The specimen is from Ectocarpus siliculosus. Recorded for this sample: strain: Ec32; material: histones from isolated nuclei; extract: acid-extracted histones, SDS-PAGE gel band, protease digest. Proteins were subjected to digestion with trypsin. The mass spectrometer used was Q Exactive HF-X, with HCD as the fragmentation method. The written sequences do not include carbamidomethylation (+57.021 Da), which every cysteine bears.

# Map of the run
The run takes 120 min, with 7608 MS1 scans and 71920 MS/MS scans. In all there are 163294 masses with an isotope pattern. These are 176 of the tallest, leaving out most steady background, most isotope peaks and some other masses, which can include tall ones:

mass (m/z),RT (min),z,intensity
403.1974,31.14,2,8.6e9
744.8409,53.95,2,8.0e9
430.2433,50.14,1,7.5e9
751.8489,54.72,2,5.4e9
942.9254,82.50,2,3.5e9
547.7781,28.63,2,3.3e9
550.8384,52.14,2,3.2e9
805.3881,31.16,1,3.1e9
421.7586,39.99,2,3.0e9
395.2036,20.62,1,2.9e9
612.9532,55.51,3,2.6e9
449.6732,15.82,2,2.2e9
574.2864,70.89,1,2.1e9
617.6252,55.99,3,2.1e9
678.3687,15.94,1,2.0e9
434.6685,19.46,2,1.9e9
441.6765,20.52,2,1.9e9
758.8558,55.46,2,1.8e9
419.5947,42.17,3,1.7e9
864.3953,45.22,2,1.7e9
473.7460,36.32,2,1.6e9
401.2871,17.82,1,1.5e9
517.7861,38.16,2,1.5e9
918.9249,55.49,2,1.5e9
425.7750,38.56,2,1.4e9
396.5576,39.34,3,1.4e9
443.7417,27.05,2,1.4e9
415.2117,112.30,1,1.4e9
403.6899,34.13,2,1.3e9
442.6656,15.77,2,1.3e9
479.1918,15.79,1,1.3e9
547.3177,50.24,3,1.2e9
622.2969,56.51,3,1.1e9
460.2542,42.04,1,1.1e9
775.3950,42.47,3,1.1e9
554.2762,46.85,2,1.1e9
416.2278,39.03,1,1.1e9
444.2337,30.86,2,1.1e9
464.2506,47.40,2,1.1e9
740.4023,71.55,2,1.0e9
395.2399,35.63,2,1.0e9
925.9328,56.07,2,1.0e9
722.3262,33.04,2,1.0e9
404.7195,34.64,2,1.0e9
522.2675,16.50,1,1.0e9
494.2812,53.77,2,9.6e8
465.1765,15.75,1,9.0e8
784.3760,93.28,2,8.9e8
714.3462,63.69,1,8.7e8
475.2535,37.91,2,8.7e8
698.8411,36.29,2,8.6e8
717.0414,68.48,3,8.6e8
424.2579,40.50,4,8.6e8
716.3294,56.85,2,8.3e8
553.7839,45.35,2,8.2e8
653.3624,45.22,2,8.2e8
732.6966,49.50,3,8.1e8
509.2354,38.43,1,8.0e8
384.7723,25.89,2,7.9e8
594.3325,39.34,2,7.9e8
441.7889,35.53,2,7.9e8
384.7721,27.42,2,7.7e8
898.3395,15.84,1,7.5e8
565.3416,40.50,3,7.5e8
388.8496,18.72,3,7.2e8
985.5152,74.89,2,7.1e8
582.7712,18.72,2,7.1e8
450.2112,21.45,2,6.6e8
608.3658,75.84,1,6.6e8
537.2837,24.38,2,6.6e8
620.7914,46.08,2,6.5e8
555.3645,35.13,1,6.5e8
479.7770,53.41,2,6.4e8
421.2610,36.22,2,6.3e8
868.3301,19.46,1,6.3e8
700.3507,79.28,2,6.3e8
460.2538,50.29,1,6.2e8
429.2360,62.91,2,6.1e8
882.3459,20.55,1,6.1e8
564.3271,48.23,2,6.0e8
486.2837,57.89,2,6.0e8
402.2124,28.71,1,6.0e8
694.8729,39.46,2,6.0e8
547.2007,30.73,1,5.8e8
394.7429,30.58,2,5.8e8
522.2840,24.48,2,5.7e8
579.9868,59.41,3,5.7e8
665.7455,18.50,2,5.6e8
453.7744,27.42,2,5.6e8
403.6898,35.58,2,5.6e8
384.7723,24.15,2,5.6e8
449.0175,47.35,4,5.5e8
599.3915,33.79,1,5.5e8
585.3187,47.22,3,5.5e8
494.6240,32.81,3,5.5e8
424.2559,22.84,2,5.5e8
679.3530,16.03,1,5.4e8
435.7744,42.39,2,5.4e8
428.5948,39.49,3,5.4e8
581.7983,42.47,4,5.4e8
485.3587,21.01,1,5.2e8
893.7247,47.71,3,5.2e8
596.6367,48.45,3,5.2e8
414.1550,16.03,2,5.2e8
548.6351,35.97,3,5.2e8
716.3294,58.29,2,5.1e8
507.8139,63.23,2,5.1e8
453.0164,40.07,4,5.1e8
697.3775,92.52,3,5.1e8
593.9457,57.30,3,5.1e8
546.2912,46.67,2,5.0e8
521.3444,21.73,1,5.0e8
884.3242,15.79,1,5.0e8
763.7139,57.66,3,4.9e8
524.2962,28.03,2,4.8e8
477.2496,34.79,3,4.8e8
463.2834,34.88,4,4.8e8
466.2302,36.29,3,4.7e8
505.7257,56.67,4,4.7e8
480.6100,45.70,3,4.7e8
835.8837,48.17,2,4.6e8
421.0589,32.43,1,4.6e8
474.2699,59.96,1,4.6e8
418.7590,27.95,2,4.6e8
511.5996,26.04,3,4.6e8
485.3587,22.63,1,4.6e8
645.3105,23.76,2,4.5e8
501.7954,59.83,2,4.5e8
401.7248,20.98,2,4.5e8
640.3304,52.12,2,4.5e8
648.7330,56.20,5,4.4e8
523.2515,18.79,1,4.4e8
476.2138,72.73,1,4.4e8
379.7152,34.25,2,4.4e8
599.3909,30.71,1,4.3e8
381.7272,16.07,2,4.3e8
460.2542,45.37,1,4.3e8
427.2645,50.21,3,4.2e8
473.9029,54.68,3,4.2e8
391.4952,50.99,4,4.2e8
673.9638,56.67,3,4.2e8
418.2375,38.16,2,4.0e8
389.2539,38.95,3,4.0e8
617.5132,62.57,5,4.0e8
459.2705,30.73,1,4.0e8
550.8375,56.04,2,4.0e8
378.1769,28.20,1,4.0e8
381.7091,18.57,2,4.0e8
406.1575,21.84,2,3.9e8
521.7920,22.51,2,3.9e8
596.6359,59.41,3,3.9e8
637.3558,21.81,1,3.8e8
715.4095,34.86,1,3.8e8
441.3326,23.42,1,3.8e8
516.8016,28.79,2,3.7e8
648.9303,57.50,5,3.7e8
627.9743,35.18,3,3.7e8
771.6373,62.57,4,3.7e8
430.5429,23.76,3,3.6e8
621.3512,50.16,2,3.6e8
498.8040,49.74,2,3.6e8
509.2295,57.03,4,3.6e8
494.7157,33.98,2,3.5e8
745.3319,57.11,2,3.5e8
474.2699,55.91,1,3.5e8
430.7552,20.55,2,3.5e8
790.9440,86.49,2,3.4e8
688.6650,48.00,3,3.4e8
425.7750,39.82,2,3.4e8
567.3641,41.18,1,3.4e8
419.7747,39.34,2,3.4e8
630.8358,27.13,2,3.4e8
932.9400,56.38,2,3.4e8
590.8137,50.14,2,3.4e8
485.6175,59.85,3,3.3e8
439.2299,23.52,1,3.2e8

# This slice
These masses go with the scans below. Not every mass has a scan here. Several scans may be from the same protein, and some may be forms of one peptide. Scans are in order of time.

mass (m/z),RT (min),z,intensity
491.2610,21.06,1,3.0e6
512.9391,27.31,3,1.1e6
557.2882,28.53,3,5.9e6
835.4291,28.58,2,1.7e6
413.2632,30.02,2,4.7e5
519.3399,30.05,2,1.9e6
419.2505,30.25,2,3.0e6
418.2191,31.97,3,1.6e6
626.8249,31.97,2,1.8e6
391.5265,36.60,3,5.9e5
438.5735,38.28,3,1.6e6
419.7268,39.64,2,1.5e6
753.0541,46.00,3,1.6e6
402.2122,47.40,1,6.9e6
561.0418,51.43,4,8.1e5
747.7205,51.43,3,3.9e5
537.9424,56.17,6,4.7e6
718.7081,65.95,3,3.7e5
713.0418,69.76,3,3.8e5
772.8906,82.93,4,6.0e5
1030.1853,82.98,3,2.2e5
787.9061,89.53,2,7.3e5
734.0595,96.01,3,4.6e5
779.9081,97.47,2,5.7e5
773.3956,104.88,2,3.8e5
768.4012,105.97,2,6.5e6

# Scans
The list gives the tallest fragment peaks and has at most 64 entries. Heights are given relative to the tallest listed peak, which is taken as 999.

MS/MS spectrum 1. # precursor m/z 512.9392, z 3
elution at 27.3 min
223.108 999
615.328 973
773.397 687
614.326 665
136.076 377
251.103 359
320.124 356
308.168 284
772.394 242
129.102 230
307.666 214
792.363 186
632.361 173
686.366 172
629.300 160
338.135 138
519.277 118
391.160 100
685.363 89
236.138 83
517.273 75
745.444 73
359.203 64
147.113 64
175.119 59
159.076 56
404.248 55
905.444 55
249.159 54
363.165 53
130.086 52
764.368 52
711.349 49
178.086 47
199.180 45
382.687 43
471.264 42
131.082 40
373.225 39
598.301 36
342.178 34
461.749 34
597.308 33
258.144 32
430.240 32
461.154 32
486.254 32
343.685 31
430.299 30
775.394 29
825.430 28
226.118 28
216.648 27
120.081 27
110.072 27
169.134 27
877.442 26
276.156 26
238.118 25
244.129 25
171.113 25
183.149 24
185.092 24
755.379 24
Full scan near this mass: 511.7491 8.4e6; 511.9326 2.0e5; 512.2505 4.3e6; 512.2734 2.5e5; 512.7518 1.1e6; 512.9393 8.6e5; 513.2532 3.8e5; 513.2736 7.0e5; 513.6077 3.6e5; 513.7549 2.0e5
What each peak is:
147.113	y1 +K
276.156	y2 +E
404.248	y3 +K
519.277	y4 +D
632.361	y5 +L
745.444	y6 +L
373.225	y6++
629.300	b7
792.363	b8 +Y
905.444	b9 +L
129.102	y1-H2O
130.086	y1-NH3
258.144	y2-H2O
615.328	y5-NH3
308.168	y5-NH3++
764.368	a8
486.254	internal-LDKE
136.076	Y immonium
Peptide matches:
1) GARGETGYLLDKEK - secure, 99%
From: mannitol 2-dehydrogenase (Esi_0135_0010, D7FJL9)

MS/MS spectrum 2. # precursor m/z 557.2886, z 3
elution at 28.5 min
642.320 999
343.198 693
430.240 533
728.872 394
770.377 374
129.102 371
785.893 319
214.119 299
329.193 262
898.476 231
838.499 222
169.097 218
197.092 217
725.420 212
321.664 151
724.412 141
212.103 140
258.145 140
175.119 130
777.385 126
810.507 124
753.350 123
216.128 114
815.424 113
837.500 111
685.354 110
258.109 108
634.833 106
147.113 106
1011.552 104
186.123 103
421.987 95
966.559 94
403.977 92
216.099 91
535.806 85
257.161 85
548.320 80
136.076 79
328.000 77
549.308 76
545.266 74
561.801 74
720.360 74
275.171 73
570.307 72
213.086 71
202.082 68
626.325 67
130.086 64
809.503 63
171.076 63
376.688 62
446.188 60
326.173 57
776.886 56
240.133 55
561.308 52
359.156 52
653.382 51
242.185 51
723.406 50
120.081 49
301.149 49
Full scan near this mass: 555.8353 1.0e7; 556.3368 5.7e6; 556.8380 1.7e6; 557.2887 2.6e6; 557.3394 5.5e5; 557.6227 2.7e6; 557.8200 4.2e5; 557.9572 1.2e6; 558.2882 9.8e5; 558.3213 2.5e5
What each peak is:
175.119	y1 +R
329.193	y3 +PG
430.240	y4 +T
545.266	y5 +D
642.320	y6 +P
321.664	y6++
770.377	y7 +Q
898.476	y8 +K
1011.552	y9 +L
570.307	y10++ +Q
634.833	y11++ +E
685.354	y12++ +T
728.872	y13++ +S
785.893	y14++ +N
214.119	b2 +VN
301.149	b3 +S
753.350	y7-NH3
376.688	y7-H2O++
561.308	y10-H2O++
561.801	y10-NH3++
626.325	y11-NH3++
720.360	y13-NH3++
776.886	y14-H2O++
777.385	y14-NH3++
197.092	b2-NH3
186.123	a2
202.082	internal-NS
213.086	internal-PD
242.185	internal-LK
257.161	internal-KQ
258.109	internal-EQ
359.156	internal-TEQ
446.188	internal-STEQ
Peptide matches:
1) VNSTEQLKQPDTPGR - secure, 99%
From: mannitol 2-dehydrogenase (Esi_0135_0010, D7FJL9)

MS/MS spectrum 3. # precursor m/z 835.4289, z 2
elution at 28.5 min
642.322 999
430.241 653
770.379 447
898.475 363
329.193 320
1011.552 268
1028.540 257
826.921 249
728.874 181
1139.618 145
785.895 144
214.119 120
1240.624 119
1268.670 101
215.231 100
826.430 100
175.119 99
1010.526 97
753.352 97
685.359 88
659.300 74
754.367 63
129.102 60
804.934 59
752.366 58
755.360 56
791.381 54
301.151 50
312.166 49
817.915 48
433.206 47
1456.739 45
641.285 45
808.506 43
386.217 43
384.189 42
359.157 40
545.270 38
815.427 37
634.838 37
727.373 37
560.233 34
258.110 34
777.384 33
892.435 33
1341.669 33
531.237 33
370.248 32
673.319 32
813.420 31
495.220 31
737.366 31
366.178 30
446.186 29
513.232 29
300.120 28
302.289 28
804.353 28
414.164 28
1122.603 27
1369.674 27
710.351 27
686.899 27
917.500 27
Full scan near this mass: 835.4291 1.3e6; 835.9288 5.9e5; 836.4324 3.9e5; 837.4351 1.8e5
The same neutral mass as scan 2, at another charge and at about the same time. The peaks in common include that scan's y6, y7, y8, y9, y11++, y12++, y13++ and y14++.
What each peak is:
175.119	y1 +R
329.193	y3 +PG
430.241	y4 +T
545.270	y5 +D
642.322	y6 +P
770.379	y7 +Q
898.475	y8 +K
1011.552	y9 +L
1139.618	y10 +Q
1268.670	y11 +E
634.838	y11++
685.359	y12++ +T
1456.739	y13 +S
728.874	y13++
785.895	y14++ +N
214.119	b2 +VN
301.151	b3 +S
531.237	b5 +TE
659.300	b6 +Q
1028.540	b9 +LKQ
1240.624	b11 +PD
1341.669	b12 +T
312.166	y3-NH3
752.366	y7-H2O
753.352	y7-NH3
777.384	y14-NH3++
384.189	b4-H2O
513.232	b5-H2O
641.285	b6-H2O
754.367	b7-H2O
755.360	b7-NH3
1010.526	b9-H2O
826.430	precursor-H2O++
826.921	precursor-NH3++
258.110	internal-EQ
359.157	internal-TEQ
370.248	internal-QLK
446.186	internal-STEQ
Peptide matches:
1) VNSTEQLKQPDTPGR - secure, 99%
From: mannitol 2-dehydrogenase (Esi_0135_0010, D7FJL9)

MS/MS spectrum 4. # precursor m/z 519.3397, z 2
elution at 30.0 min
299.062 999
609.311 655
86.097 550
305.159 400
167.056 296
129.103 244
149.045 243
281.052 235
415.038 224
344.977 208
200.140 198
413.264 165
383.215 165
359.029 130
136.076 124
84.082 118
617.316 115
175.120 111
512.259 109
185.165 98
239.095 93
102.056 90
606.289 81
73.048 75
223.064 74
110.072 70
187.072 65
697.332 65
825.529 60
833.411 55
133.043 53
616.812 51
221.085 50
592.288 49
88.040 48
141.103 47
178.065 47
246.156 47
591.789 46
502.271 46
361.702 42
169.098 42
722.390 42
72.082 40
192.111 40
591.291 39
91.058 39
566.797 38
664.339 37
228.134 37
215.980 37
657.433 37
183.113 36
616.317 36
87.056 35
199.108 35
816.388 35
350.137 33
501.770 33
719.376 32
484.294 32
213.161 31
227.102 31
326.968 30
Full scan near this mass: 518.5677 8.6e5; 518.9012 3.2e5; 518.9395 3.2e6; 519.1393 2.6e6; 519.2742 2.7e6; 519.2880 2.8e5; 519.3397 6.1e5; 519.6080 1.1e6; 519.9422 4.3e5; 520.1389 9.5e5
What each peak is:
657.433	y6
825.529	y8 +PA
413.264	y8++
213.161	b2 +VI
129.103	y1-H2O
185.165	a2
72.082	V immonium
84.082	K-NH3 immonium
86.097	L/I immonium
Peptide matches:
1) VIPASVVKPK - uncertain, 60%
From: mannitol 2-dehydrogenase (Esi_0135_0010, D7FJL9), if the peptide is right

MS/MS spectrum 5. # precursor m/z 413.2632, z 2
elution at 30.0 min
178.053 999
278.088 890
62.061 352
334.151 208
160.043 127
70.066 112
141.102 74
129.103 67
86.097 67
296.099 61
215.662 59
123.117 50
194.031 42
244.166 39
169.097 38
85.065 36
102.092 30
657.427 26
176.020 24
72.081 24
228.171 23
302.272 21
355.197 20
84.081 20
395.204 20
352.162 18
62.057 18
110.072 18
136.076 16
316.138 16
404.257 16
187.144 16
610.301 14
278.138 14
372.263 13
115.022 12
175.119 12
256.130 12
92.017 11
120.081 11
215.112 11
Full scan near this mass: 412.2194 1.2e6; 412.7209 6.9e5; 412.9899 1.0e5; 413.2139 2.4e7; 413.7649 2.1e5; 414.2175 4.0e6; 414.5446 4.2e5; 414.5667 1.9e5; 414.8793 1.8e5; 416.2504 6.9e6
What each peak is:
244.166	y2 +PK
372.263	y3 +K
657.427	y6 +SVV
169.097	b2 +PA
256.130	b3 +S
355.197	b4 +V
129.103	y1-H2O
141.102	a2
404.257	precursor-H2O++
70.066	P immonium
72.081	V immonium
84.081	K-NH3 immonium
Peptide matches:
1) PASVVKPK - uncertain, 60%
From: mannitol 2-dehydrogenase (Esi_0135_0010, D7FJL9), if the peptide is right

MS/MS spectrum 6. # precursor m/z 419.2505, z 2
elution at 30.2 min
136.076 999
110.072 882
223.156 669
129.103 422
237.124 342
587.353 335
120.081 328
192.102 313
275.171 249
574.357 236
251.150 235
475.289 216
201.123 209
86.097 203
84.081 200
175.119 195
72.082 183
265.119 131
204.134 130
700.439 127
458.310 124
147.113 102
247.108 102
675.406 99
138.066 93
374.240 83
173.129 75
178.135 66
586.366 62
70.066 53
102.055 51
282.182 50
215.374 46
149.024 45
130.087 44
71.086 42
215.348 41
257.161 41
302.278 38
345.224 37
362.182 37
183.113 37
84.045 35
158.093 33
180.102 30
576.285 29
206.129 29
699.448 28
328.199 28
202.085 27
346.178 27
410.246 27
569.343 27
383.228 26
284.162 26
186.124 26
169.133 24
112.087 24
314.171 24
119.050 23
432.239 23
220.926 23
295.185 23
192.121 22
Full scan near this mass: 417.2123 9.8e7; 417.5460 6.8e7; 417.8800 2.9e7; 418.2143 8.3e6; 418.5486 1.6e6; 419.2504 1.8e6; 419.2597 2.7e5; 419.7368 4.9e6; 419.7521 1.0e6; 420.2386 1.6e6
What each peak is:
175.119	y1 +R
345.224	y3 +VA
458.310	y4 +L
587.353	y5 +E
700.439	y6 +I
251.150	b2 +HI
158.093	y1-NH3
328.199	y3-NH3
569.343	y5-H2O
362.182	b3-H2O
223.156	a2
410.246	precursor-H2O++
72.082	V immonium
84.045	E-H2O immonium
86.097	L/I immonium
102.055	E immonium
110.072	H immonium
112.087	R-NH3 immonium
Peptide matches:
1) HIELVAR - secure, 98%
From: mannitol 2-dehydrogenase (Esi_0135_0010, D7FJL9)

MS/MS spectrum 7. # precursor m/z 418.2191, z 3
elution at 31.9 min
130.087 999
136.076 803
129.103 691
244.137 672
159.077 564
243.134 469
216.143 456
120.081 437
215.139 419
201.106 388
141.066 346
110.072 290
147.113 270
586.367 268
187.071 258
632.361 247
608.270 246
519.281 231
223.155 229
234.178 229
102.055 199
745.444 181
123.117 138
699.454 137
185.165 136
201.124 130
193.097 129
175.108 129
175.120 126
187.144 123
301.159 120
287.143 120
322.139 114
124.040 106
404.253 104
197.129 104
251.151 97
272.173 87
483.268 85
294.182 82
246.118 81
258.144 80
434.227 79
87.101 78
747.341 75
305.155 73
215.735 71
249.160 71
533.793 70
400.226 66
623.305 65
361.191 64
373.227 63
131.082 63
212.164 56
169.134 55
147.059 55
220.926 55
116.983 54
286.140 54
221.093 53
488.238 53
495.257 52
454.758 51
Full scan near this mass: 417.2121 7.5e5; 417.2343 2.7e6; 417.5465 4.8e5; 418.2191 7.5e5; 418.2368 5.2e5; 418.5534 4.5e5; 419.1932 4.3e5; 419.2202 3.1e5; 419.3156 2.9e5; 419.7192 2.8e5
Compared with scan 1, this peptide measures about 284.16 Da lighter. Shared peaks include scan 1's y1, y3, y4, y5, y6 and y6++.
What each peak is:
147.113	y1 +K
404.253	y3 +KE
519.281	y4 +D
632.361	y5 +L
745.444	y6 +L
373.227	y6++
454.758	y7++ +Y
483.268	y8++ +G
533.793	y9++ +T
187.071	b2 +GE
129.103	y1-H2O
130.087	y1-NH3
258.144	y2-H2O
159.077	a2
322.139	internal-TGY
102.055	E immonium
136.076	Y immonium
Peptide matches:
1) GETGYLLDKEK - secure, 99%
From: mannitol 2-dehydrogenase (Esi_0135_0010, D7FJL9)

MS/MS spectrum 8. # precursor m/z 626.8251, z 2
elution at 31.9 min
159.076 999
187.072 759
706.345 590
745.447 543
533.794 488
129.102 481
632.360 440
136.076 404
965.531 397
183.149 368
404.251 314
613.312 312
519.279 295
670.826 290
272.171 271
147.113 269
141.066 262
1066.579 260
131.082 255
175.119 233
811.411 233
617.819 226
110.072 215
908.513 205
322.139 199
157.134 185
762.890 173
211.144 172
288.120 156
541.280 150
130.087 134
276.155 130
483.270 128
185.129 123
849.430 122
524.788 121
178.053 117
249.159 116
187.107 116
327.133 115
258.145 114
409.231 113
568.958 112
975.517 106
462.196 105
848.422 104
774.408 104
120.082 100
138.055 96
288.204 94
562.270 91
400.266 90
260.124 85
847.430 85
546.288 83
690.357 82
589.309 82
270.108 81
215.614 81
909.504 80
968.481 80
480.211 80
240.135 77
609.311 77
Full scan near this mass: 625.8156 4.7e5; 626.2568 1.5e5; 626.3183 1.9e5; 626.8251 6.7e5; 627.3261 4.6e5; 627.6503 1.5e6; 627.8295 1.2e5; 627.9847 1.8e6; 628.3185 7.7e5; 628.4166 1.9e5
Same neutral mass as scan 7, at another charge and at about the same time. Shared peaks include that scan's b2, y1, y3, y4, y5, y6, y8++ and y9++.
What each peak is:
147.113	y1 +K
276.155	y2 +E
404.251	y3 +K
519.279	y4 +D
632.360	y5 +L
745.447	y6 +L
908.513	y7 +Y
965.531	y8 +G
483.270	y8++
1066.579	y9 +T
533.794	y9++
187.072	b2 +GE
288.120	b3 +T
129.102	y1-H2O
130.087	y1-NH3
258.145	y2-H2O
524.788	y9-H2O++
589.309	y10-H2O++
270.108	b3-H2O
327.133	b4-H2O
159.076	a2
260.124	a3
617.819	precursor-H2O++
322.139	internal-TGY
136.076	Y immonium
Peptide matches:
1) GETGYLLDKEK - secure, 99%
From: mannitol 2-dehydrogenase (Esi_0135_0010, D7FJL9)

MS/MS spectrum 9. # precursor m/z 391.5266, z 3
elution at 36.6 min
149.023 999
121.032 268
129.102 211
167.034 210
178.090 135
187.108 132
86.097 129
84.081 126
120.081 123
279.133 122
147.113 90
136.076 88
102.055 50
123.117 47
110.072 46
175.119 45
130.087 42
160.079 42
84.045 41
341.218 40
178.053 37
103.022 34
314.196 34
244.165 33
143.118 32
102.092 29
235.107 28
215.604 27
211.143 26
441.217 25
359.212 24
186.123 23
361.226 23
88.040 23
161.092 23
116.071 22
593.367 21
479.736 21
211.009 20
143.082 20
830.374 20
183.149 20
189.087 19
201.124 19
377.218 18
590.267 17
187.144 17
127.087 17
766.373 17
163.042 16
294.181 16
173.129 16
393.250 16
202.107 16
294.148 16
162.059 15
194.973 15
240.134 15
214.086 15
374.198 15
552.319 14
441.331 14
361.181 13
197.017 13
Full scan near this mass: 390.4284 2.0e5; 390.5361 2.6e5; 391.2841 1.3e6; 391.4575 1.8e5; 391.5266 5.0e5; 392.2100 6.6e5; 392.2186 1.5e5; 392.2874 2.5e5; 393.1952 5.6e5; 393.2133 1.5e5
What each peak is:
147.113	y1 +K
294.148	y2 +M(ox)
441.217	y3 +F
830.374	y6 +PYE
479.736	y7++ +K
129.102	y1-H2O
130.087	y1-NH3
377.218	y3-CH4SO
766.373	y6-CH4SO
88.040	a1
187.108	a2
84.045	E-H2O immonium
84.081	K-NH3 immonium
102.055	E immonium
120.081	F immonium
136.076	Y immonium
Peptide matches:
1) DVKPYEFM(ox)K - probable, 90%
From: mannitol 2-dehydrogenase (Esi_0135_0010, D7FJL9)

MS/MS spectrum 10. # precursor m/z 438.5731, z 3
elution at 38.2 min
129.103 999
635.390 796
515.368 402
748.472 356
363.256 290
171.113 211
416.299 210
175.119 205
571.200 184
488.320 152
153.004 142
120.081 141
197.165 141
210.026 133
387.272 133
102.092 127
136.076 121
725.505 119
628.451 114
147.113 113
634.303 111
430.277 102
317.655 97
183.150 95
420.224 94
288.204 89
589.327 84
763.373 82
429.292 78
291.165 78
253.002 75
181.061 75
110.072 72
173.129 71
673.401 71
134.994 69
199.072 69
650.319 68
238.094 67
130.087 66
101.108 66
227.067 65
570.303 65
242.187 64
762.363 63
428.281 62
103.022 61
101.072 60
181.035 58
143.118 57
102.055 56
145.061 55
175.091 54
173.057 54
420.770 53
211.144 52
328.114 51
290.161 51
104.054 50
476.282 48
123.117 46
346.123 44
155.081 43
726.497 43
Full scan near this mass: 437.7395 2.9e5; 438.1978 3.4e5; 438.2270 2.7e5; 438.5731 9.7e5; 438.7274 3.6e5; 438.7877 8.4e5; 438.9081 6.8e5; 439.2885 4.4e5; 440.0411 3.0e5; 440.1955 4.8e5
What each peak is:
147.113	y1 +K
416.299	y3 +LR
515.368	y4 +V
628.451	y5 +L
725.505	y6 +P
363.256	y6++
420.770	y7++ +D
129.103	y1-H2O
130.087	y1-NH3
476.282	y8-H2O++
227.067	b2-NH3
328.114	b3-NH3
571.200	b5-H2O
101.072	a1
346.123	internal-DTE
101.108	K immonium
102.055	E immonium
Peptide matches:
1) QDTEDPLVLRK - secure, 99%
From: mannitol 2-dehydrogenase (Esi_0135_0010, D7FJL9)

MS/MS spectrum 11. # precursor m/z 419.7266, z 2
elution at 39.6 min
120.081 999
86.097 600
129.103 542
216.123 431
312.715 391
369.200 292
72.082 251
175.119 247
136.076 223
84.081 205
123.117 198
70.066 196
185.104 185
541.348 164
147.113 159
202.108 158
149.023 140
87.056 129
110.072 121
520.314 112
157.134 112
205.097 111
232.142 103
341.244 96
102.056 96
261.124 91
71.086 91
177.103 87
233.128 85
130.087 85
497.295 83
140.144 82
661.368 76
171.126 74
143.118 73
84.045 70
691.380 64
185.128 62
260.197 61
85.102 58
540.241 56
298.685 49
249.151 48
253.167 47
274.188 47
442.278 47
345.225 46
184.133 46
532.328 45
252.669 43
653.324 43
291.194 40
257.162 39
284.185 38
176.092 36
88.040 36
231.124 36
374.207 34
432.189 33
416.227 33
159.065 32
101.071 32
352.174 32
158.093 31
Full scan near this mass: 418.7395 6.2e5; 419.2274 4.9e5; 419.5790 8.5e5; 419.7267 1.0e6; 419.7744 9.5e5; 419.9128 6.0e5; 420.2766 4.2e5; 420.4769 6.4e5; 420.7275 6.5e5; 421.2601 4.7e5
What each peak is:
147.113	y1 +K
260.197	y2 +I
520.314	y4 +PY
691.380	y6 +GN
205.097	b2 +FG
129.103	y1-H2O
130.087	y1-NH3
177.103	a2
374.207	internal-PYI
432.189	internal-GNPY
70.066	P immonium
84.081	K-NH3 immonium
86.097	L/I immonium
87.056	N immonium
120.081	F immonium
136.076	Y immonium
Peptide matches:
1) FGNPYIK - secure, 99%
From: mannitol 2-dehydrogenase (Esi_0135_0010, D7FJL9)

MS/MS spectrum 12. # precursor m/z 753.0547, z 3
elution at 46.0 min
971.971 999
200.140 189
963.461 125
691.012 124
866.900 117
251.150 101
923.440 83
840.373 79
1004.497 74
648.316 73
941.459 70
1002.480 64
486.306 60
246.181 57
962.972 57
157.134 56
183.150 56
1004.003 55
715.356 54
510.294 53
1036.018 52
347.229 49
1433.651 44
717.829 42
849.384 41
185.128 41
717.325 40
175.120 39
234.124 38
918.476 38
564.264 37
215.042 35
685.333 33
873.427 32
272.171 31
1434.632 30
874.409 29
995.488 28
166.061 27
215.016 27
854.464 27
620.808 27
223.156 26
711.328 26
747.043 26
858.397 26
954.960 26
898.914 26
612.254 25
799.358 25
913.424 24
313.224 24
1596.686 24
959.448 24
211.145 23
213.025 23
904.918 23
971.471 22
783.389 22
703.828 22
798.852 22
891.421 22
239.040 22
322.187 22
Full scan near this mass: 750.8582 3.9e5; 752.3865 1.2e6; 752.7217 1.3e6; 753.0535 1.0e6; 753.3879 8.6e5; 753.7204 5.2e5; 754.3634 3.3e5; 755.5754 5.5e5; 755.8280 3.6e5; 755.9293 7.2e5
What each peak is:
175.120	y1 +R
486.306	y4 +PLT
918.476	y8
1004.003	y18++
715.356	y19+++ +H
251.150	b2 +LH
322.187	b3 +A
564.264	b10++
620.808	b11++ +I
995.488	y18-NH3++
223.156	a2
747.043	precursor-H2O+++
1004.497	y18++ 13C
Peptide matches:
1) LHATDVHHTDIVM(ox)DAVPLTR - probable, 90%
From: mannitol 2-dehydrogenase (Esi_0135_0010, D7FJL9)

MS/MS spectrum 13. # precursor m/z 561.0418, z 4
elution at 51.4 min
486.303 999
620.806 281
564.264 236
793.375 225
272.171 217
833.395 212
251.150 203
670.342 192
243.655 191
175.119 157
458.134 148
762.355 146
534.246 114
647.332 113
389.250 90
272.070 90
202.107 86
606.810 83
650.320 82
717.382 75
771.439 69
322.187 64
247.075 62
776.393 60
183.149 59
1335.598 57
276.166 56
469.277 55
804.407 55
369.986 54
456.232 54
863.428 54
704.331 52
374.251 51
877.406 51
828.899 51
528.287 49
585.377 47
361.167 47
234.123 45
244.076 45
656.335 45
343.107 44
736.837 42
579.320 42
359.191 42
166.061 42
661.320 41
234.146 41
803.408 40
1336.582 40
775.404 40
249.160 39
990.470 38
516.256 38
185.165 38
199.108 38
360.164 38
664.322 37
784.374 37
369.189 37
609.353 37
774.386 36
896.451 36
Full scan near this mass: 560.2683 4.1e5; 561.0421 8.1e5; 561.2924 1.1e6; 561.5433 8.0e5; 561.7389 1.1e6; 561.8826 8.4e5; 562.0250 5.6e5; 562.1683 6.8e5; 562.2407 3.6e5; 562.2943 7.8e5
Against scan 12, this peptide measures about 16.00 Da lighter. Shared peaks include that scan's b2, b3, b10++, b11++, y1 and y4.
What each peak is:
175.119	y1 +R
276.166	y2 +T
389.250	y3 +L
486.303	y4 +P
243.655	y4++
585.377	y5 +V
771.439	y7 +DA
251.150	b2 +LH
322.187	b3 +A
774.386	b7
456.232	b8++ +H
564.264	b10++ +TD
620.806	b11++ +I
670.342	b12++ +V
793.375	b14++ +MD
828.899	b15++ +A
469.277	y4-NH3
784.374	b14-H2O++
247.075	internal-MD
Peptide matches:
1) LHATDVHHTDIVMDAVPLTR - secure, 99%
From: mannitol 2-dehydrogenase (Esi_0135_0010, D7FJL9)

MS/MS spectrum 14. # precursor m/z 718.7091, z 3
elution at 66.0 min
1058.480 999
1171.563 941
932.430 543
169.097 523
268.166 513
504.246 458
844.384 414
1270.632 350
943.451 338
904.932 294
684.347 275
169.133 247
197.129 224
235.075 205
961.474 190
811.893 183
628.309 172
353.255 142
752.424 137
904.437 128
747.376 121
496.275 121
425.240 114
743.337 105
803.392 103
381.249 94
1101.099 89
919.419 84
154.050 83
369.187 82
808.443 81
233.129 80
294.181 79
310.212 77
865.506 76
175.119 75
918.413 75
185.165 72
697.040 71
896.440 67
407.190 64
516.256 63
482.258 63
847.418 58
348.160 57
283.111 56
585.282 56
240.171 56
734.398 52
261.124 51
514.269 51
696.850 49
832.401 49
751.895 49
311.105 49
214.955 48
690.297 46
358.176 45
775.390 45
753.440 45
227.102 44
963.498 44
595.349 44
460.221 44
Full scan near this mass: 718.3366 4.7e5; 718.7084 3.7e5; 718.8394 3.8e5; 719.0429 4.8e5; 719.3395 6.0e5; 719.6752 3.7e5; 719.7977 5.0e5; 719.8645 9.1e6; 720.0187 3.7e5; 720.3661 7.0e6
What each peak is:
175.119	y1 +R
752.424	y6
865.506	y7 +L
751.895	y12++
808.443	y13++ +L
311.105	b2 +M(ox)Y
283.111	a2
697.040	precursor-CH4SO+++
Peptide matches:
1) M(ox)YNILKEQDHLYTLLSR with an M+1 precursor - uncertain, 60%
From: mannitol 2-dehydrogenase (Esi_0135_0010, D7FJL9), if the peptide is right

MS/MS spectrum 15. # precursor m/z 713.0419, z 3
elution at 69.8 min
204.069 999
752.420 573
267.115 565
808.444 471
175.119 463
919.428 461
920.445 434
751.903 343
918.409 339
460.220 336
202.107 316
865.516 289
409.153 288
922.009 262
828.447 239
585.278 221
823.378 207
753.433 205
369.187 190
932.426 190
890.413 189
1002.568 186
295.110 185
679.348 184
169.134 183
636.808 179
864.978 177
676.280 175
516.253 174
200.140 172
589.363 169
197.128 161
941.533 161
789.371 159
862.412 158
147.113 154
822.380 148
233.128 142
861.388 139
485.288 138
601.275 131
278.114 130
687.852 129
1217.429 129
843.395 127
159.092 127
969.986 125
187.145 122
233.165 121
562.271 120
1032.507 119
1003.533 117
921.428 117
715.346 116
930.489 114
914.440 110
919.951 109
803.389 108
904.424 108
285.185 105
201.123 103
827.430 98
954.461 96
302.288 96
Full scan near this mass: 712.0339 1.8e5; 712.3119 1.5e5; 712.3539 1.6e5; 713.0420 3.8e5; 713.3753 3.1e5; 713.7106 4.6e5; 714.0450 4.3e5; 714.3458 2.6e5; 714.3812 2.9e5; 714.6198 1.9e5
What each peak is:
175.119	y1 +R
589.363	y5
752.420	y6 +Y
865.516	y7 +L
1002.568	y8 +H
687.852	y11++ +EQD
751.903	y12++ +K
808.444	y13++ +L
864.978	y14++ +I
922.009	y15++ +N
1003.533	y16++ +Y
295.110	b2 +MY
409.153	b3 +N
636.808	b10++
679.348	y11-NH3++
267.115	a2
Peptide matches:
1) MYNILKEQDHLYTLLSR - secure, 99%
From: mannitol 2-dehydrogenase (Esi_0135_0010, D7FJL9)

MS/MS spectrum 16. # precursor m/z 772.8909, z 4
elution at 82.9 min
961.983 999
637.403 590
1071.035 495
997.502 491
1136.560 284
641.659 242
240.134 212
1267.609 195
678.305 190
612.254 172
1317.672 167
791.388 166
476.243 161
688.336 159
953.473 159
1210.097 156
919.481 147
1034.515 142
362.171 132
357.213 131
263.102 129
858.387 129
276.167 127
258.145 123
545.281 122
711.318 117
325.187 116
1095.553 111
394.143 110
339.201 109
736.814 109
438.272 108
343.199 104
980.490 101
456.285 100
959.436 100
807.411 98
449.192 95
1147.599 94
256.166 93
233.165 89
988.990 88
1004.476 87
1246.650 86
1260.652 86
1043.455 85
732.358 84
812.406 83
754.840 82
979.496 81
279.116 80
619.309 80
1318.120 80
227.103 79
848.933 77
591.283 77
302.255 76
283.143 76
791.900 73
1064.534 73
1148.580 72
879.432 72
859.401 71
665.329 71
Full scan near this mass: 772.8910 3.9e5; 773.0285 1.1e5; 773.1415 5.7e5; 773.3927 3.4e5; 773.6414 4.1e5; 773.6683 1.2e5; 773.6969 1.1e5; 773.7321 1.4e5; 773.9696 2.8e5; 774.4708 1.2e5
What each peak is:
276.167	y2 +TR
476.243	y4 +AE
591.283	y5 +D
678.305	y6 +S
791.388	y7 +L
919.481	y8 +K
1034.515	y9 +D
1147.599	y10 +I
1246.650	y11 +V
848.933	y15++
961.983	y17++ +PE
641.659	y17+++
997.502	y18++ +A
665.329	y18+++
1071.035	y19++ +F
1136.560	y20++ +M
1210.097	y21++ +F
1267.609	y22++ +D
256.166	b3 +VVG
343.199	b4 +S
456.285	b5 +I
1095.553	b10
953.473	y17-NH3++
988.990	y18-NH3++
325.187	b4-H2O
438.272	b5-H2O
1148.580	b11-H2O
227.103	internal-PE
240.134	internal-GSI-H2O
258.145	internal-GSI
263.102	internal-DF
279.116	internal-FM
357.213	internal-IDK
362.171	internal-VDF
394.143	internal-DFM
Peptide matches:
1) VVGSIVDFMFAPENHQAVIDKLSDAETR - secure, 99%
From: mannitol 2-dehydrogenase (Esi_0135_0010, D7FJL9)

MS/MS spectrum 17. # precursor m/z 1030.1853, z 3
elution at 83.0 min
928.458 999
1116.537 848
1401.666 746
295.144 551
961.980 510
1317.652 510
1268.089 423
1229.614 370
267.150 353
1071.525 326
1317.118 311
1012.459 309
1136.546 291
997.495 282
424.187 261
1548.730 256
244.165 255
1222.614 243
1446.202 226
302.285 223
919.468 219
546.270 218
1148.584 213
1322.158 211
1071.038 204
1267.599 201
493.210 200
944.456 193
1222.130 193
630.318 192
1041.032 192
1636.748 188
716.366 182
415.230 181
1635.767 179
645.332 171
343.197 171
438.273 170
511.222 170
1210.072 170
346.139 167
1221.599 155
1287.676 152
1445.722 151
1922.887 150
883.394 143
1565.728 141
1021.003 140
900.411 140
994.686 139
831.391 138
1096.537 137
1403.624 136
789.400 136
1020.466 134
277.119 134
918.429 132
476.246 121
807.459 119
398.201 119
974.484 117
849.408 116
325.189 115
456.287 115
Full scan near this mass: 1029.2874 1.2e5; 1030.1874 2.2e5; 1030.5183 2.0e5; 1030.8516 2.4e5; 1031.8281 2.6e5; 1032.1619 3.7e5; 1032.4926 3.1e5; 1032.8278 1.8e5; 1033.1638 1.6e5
Same neutral mass as scan 16, in a different charge state and at about the same time. Recurring here: that scan's y4, y8, y17++, y18++, y19++, y20++, y21++ and y22++.
What each peak is:
476.246	y4
919.468	y8
961.980	y17++
997.495	y18++ +A
1071.038	y19++ +F
1136.546	y20++ +M
1210.072	y21++ +F
1267.599	y22++ +D
1317.118	y23++ +V
1445.722	y26++ +GSI
343.197	b4
456.287	b5 +I
1229.614	y11-NH3
325.189	b4-H2O
438.273	b5-H2O
1148.584	b11-H2O
493.210	internal-VDFM
Peptide matches:
1) VVGSIVDFMFAPENHQAVIDKLSDAETR - probable, 90%
From: mannitol 2-dehydrogenase (Esi_0135_0010, D7FJL9)

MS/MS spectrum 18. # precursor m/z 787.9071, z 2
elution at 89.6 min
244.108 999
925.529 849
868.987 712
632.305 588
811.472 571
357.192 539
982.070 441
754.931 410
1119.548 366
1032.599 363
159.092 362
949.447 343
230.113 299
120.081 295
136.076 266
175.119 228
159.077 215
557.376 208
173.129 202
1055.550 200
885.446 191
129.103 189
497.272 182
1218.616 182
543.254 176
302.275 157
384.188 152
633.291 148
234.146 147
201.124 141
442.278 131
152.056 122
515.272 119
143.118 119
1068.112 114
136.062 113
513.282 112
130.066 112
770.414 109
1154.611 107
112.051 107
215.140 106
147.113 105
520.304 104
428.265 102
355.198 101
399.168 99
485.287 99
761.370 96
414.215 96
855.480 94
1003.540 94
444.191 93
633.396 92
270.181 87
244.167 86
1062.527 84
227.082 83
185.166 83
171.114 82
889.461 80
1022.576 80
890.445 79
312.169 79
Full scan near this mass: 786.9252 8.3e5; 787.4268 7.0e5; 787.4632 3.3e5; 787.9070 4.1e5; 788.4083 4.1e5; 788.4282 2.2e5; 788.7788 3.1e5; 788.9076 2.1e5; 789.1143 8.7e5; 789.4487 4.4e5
What each peak is:
147.113	y1 +K
234.146	y2 +S
632.305	y5 +PWD
949.447	y8 +GLM(ox)
1062.527	y9 +I
1119.548	y10 +G
1218.616	y11 +V
244.108	b2 +WG
357.192	b3 +I
513.282	b5 +VG
129.103	y1-H2O
885.446	y8-CH4SO
1055.550	y10-CH4SO
485.287	a5
270.181	internal-GIV
399.168	internal-PWD
159.092	W immonium
Peptide matches:
1) WGIVGIGLM(ox)PWDSK - secure, 99%
From: mannitol 2-dehydrogenase (Esi_0135_0010, D7FJL9)

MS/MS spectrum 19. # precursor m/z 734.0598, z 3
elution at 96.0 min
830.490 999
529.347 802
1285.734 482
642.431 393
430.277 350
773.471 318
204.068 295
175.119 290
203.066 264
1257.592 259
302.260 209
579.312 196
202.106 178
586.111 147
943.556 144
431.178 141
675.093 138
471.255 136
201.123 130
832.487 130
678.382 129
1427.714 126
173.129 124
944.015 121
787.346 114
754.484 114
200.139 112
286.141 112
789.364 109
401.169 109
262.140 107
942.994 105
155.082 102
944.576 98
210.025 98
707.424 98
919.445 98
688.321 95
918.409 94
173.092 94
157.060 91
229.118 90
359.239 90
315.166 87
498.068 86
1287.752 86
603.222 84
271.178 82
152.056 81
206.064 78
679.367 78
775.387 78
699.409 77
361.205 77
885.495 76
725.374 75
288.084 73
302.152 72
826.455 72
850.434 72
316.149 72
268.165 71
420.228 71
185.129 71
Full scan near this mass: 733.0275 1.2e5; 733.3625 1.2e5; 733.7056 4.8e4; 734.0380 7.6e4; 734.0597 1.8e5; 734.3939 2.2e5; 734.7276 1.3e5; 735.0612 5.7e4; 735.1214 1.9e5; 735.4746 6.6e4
What each peak is:
175.119	y1 +R
359.239	y3 +AL
430.277	y4 +A
529.347	y5 +V
642.431	y6 +I
773.471	y7 +M
830.490	y8 +G
1285.734	y13
707.424	y14++ +K
885.495	y18++
203.066	b2 +SD
316.149	b3 +L
431.178	b4 +D
603.222	b6 +GD
787.346	b8 +LA
1257.592	b13
1427.714	b15 +IG
271.178	y2-NH3
185.129	internal-LA
200.139	internal-AK
201.123	internal-DL-CO
229.118	internal-DL
286.141	internal-LDG
288.084	internal-DGD
302.152	internal-IGM
401.169	internal-DLDG
Peptide matches:
1) SDLDGDLAKPSSAIGMIVAALR - secure, 99%
From: mannitol 2-dehydrogenase (Esi_0135_0010, D7FJL9)

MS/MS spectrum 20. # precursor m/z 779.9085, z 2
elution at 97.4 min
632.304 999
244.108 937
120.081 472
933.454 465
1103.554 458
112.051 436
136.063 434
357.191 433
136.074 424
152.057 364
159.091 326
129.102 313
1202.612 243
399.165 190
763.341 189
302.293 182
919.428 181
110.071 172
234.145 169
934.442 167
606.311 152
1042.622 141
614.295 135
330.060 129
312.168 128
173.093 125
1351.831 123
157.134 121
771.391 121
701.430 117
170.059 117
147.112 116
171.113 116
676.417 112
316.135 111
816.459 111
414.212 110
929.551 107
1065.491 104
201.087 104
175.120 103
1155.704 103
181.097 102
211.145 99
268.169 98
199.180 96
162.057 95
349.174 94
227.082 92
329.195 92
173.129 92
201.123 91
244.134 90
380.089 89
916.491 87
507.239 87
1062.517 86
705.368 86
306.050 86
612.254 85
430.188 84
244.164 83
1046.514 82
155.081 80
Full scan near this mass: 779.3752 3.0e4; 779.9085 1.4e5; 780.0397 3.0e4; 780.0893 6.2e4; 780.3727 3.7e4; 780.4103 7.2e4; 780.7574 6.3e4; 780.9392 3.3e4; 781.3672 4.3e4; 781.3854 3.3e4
Relative to scan 18, the neutral mass is about 16.00 Da lighter. Shared peaks include scan 18's b2, b3, y1, y2 and y5. Moved by the same mass: scan 18's y8 to 933.454, y10 to 1103.554, y11 to 1202.612.
What each peak is:
147.112	y1 +K
234.145	y2 +S
349.174	y3 +D
632.304	y5 +PW
763.341	y6 +M
933.454	y8 +GL
1103.554	y10 +GI
1202.612	y11 +V
244.108	b2 +WG
357.191	b3 +I
129.102	y1-H2O
614.295	y5-H2O
329.195	a3
771.391	precursor-NH3++
171.113	internal-GI
399.165	internal-PWD
159.091	W immonium
Peptide matches:
1) WGIVGIGLMPWDSK - secure, 99%
From: mannitol 2-dehydrogenase (Esi_0135_0010, D7FJL9)
Probable co-eluting peptide: M(ox)PAFFETFPVILIDKDGIIR/3 at m/z 780.09, with y1 175.120, b3 316.135, y6 701.430, y7 816.459, y9 1042.622, y10 1155.704, y12 1351.831

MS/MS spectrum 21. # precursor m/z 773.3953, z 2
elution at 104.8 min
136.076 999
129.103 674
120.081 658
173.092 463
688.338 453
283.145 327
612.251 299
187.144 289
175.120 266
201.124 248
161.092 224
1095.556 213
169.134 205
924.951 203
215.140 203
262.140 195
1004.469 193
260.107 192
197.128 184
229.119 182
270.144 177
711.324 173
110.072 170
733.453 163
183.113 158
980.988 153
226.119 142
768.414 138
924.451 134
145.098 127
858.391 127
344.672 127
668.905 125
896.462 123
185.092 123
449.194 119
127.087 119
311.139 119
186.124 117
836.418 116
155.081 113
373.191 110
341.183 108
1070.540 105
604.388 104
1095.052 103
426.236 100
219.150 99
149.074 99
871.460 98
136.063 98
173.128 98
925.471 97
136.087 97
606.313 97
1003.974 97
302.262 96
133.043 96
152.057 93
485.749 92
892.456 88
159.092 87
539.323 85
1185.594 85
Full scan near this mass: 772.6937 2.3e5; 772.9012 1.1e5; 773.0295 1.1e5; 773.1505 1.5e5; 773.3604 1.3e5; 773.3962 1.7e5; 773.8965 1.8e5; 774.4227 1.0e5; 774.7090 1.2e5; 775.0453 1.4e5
What each peak is:
161.092	y2 +AA
262.140	y3 +T
226.119	b3 +GAP
426.236	b5 +VT
539.323	b6 +L
1185.594	b12
Peptide matches:
1) GAPVTLEEVMASVTAA - probable, 90%
From: mannitol 2-dehydrogenase (Esi_0135_0010, D7FJL9)

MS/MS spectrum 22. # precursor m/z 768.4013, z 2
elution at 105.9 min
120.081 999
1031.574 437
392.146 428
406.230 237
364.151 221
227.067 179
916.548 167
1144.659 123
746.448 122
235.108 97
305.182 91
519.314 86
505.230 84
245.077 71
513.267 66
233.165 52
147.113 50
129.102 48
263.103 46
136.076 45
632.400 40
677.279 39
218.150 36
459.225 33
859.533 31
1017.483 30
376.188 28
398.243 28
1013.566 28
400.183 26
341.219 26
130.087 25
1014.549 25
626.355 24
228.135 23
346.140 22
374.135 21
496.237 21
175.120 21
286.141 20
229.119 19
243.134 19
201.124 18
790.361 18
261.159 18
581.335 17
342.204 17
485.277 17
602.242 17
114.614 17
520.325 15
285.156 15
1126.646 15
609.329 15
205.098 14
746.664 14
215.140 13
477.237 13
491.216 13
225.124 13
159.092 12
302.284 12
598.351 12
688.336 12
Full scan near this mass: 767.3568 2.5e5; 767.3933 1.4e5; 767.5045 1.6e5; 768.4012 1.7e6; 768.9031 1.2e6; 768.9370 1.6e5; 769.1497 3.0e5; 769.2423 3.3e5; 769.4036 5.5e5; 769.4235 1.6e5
What each peak is:
147.113	y1 +K
218.150	y2 +A
305.182	y3 +S
406.230	y4 +T
519.314	y5 +I
632.400	y6 +L
746.448	y7 +N
859.533	y8 +L
916.548	y9 +G
1031.574	y10 +D
1144.659	y11 +I
245.077	b2 +(ac)-SD
392.146	b3 +F
505.230	b4 +I
677.279	b6 +DG
790.361	b7 +L
1017.483	b9 +NL
129.102	y1-H2O
130.087	y1-NH3
201.124	y2-NH3
1013.566	y10-H2O
1014.549	y10-NH3
1126.646	y11-H2O
227.067	b2-H2O
374.135	b3-H2O
602.242	b5-H2O
364.151	a3
477.237	a4
215.140	internal-IT
228.135	internal-LN
229.119	internal-ID
233.165	internal-FI-CO
235.108	internal-DF-CO
261.159	internal-FI
263.103	internal-DF
285.156	internal-GLN
286.141	internal-IDG
341.219	internal-LNL
376.188	internal-DFI
398.243	internal-GLNL
400.183	internal-DGLN
491.216	internal-DFID
120.081	F immonium
Peptide matches:
1) (ac)-SDFIDGLNLITSAK - secure, 99%
From: mannitol 2-dehydrogenase (Esi_0135_0010, D7FJL9)

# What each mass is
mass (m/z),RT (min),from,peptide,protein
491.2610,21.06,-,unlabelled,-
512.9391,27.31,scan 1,GARGETGYLLDKEK,mannitol 2-dehydrogenase (D7FJL9)
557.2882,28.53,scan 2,VNSTEQLKQPDTPGR,mannitol 2-dehydrogenase (D7FJL9)
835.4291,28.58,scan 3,VNSTEQLKQPDTPGR,mannitol 2-dehydrogenase (D7FJL9)
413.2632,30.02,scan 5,PASVVKPK (uncertain),"mannitol 2-dehydrogenase (D7FJL9), if the peptide is right"
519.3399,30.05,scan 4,VIPASVVKPK (uncertain),"mannitol 2-dehydrogenase (D7FJL9), if the peptide is right"
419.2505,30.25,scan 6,HIELVAR,mannitol 2-dehydrogenase (D7FJL9)
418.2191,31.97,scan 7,GETGYLLDKEK,mannitol 2-dehydrogenase (D7FJL9)
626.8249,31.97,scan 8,GETGYLLDKEK,mannitol 2-dehydrogenase (D7FJL9)
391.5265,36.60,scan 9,DVKPYEFM(ox)K,mannitol 2-dehydrogenase (D7FJL9)
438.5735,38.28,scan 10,QDTEDPLVLRK,mannitol 2-dehydrogenase (D7FJL9)
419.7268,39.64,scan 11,FGNPYIK,mannitol 2-dehydrogenase (D7FJL9)
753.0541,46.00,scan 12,LHATDVHHTDIVM(ox)DAVPLTR,mannitol 2-dehydrogenase (D7FJL9)
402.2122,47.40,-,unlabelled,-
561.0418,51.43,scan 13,LHATDVHHTDIVMDAVPLTR,mannitol 2-dehydrogenase (D7FJL9)
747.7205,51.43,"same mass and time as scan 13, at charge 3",LHATDVHHTDIVMDAVPLTR,mannitol 2-dehydrogenase (D7FJL9)
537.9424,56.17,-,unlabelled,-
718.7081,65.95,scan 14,M(ox)YNILKEQDHLYTLLSR with an M+1 precursor (uncertain),"mannitol 2-dehydrogenase (D7FJL9), if the peptide is right"
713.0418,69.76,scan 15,MYNILKEQDHLYTLLSR,mannitol 2-dehydrogenase (D7FJL9)
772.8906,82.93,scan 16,VVGSIVDFMFAPENHQAVIDKLSDAETR,mannitol 2-dehydrogenase (D7FJL9)
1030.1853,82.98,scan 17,VVGSIVDFMFAPENHQAVIDKLSDAETR,mannitol 2-dehydrogenase (D7FJL9)
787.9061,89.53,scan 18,WGIVGIGLM(ox)PWDSK,mannitol 2-dehydrogenase (D7FJL9)
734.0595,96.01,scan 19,SDLDGDLAKPSSAIGMIVAALR,mannitol 2-dehydrogenase (D7FJL9)
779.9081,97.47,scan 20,WGIVGIGLMPWDSK,mannitol 2-dehydrogenase (D7FJL9)
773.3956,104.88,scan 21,GAPVTLEEVMASVTAA,mannitol 2-dehydrogenase (D7FJL9)
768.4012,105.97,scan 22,(ac)-SDFIDGLNLITSAK,mannitol 2-dehydrogenase (D7FJL9)

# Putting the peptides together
- Scans 1, 2, 3, 6, 7, 8, 9, 10, 11, 12, 13, 15, 16, 17, 18, 19, 20, 21 and 22: 14 peptides of mannitol 2-dehydrogenase (Esi_0135_0010, D7FJL9). These scans cover residues 2-15, 23-33, 52-100, 222-252, 261-288, 316-337, 403-409, 450-458, 524-530 and 651-666 of its 666 residues. Scans 4, 5 and 14 may belong here too.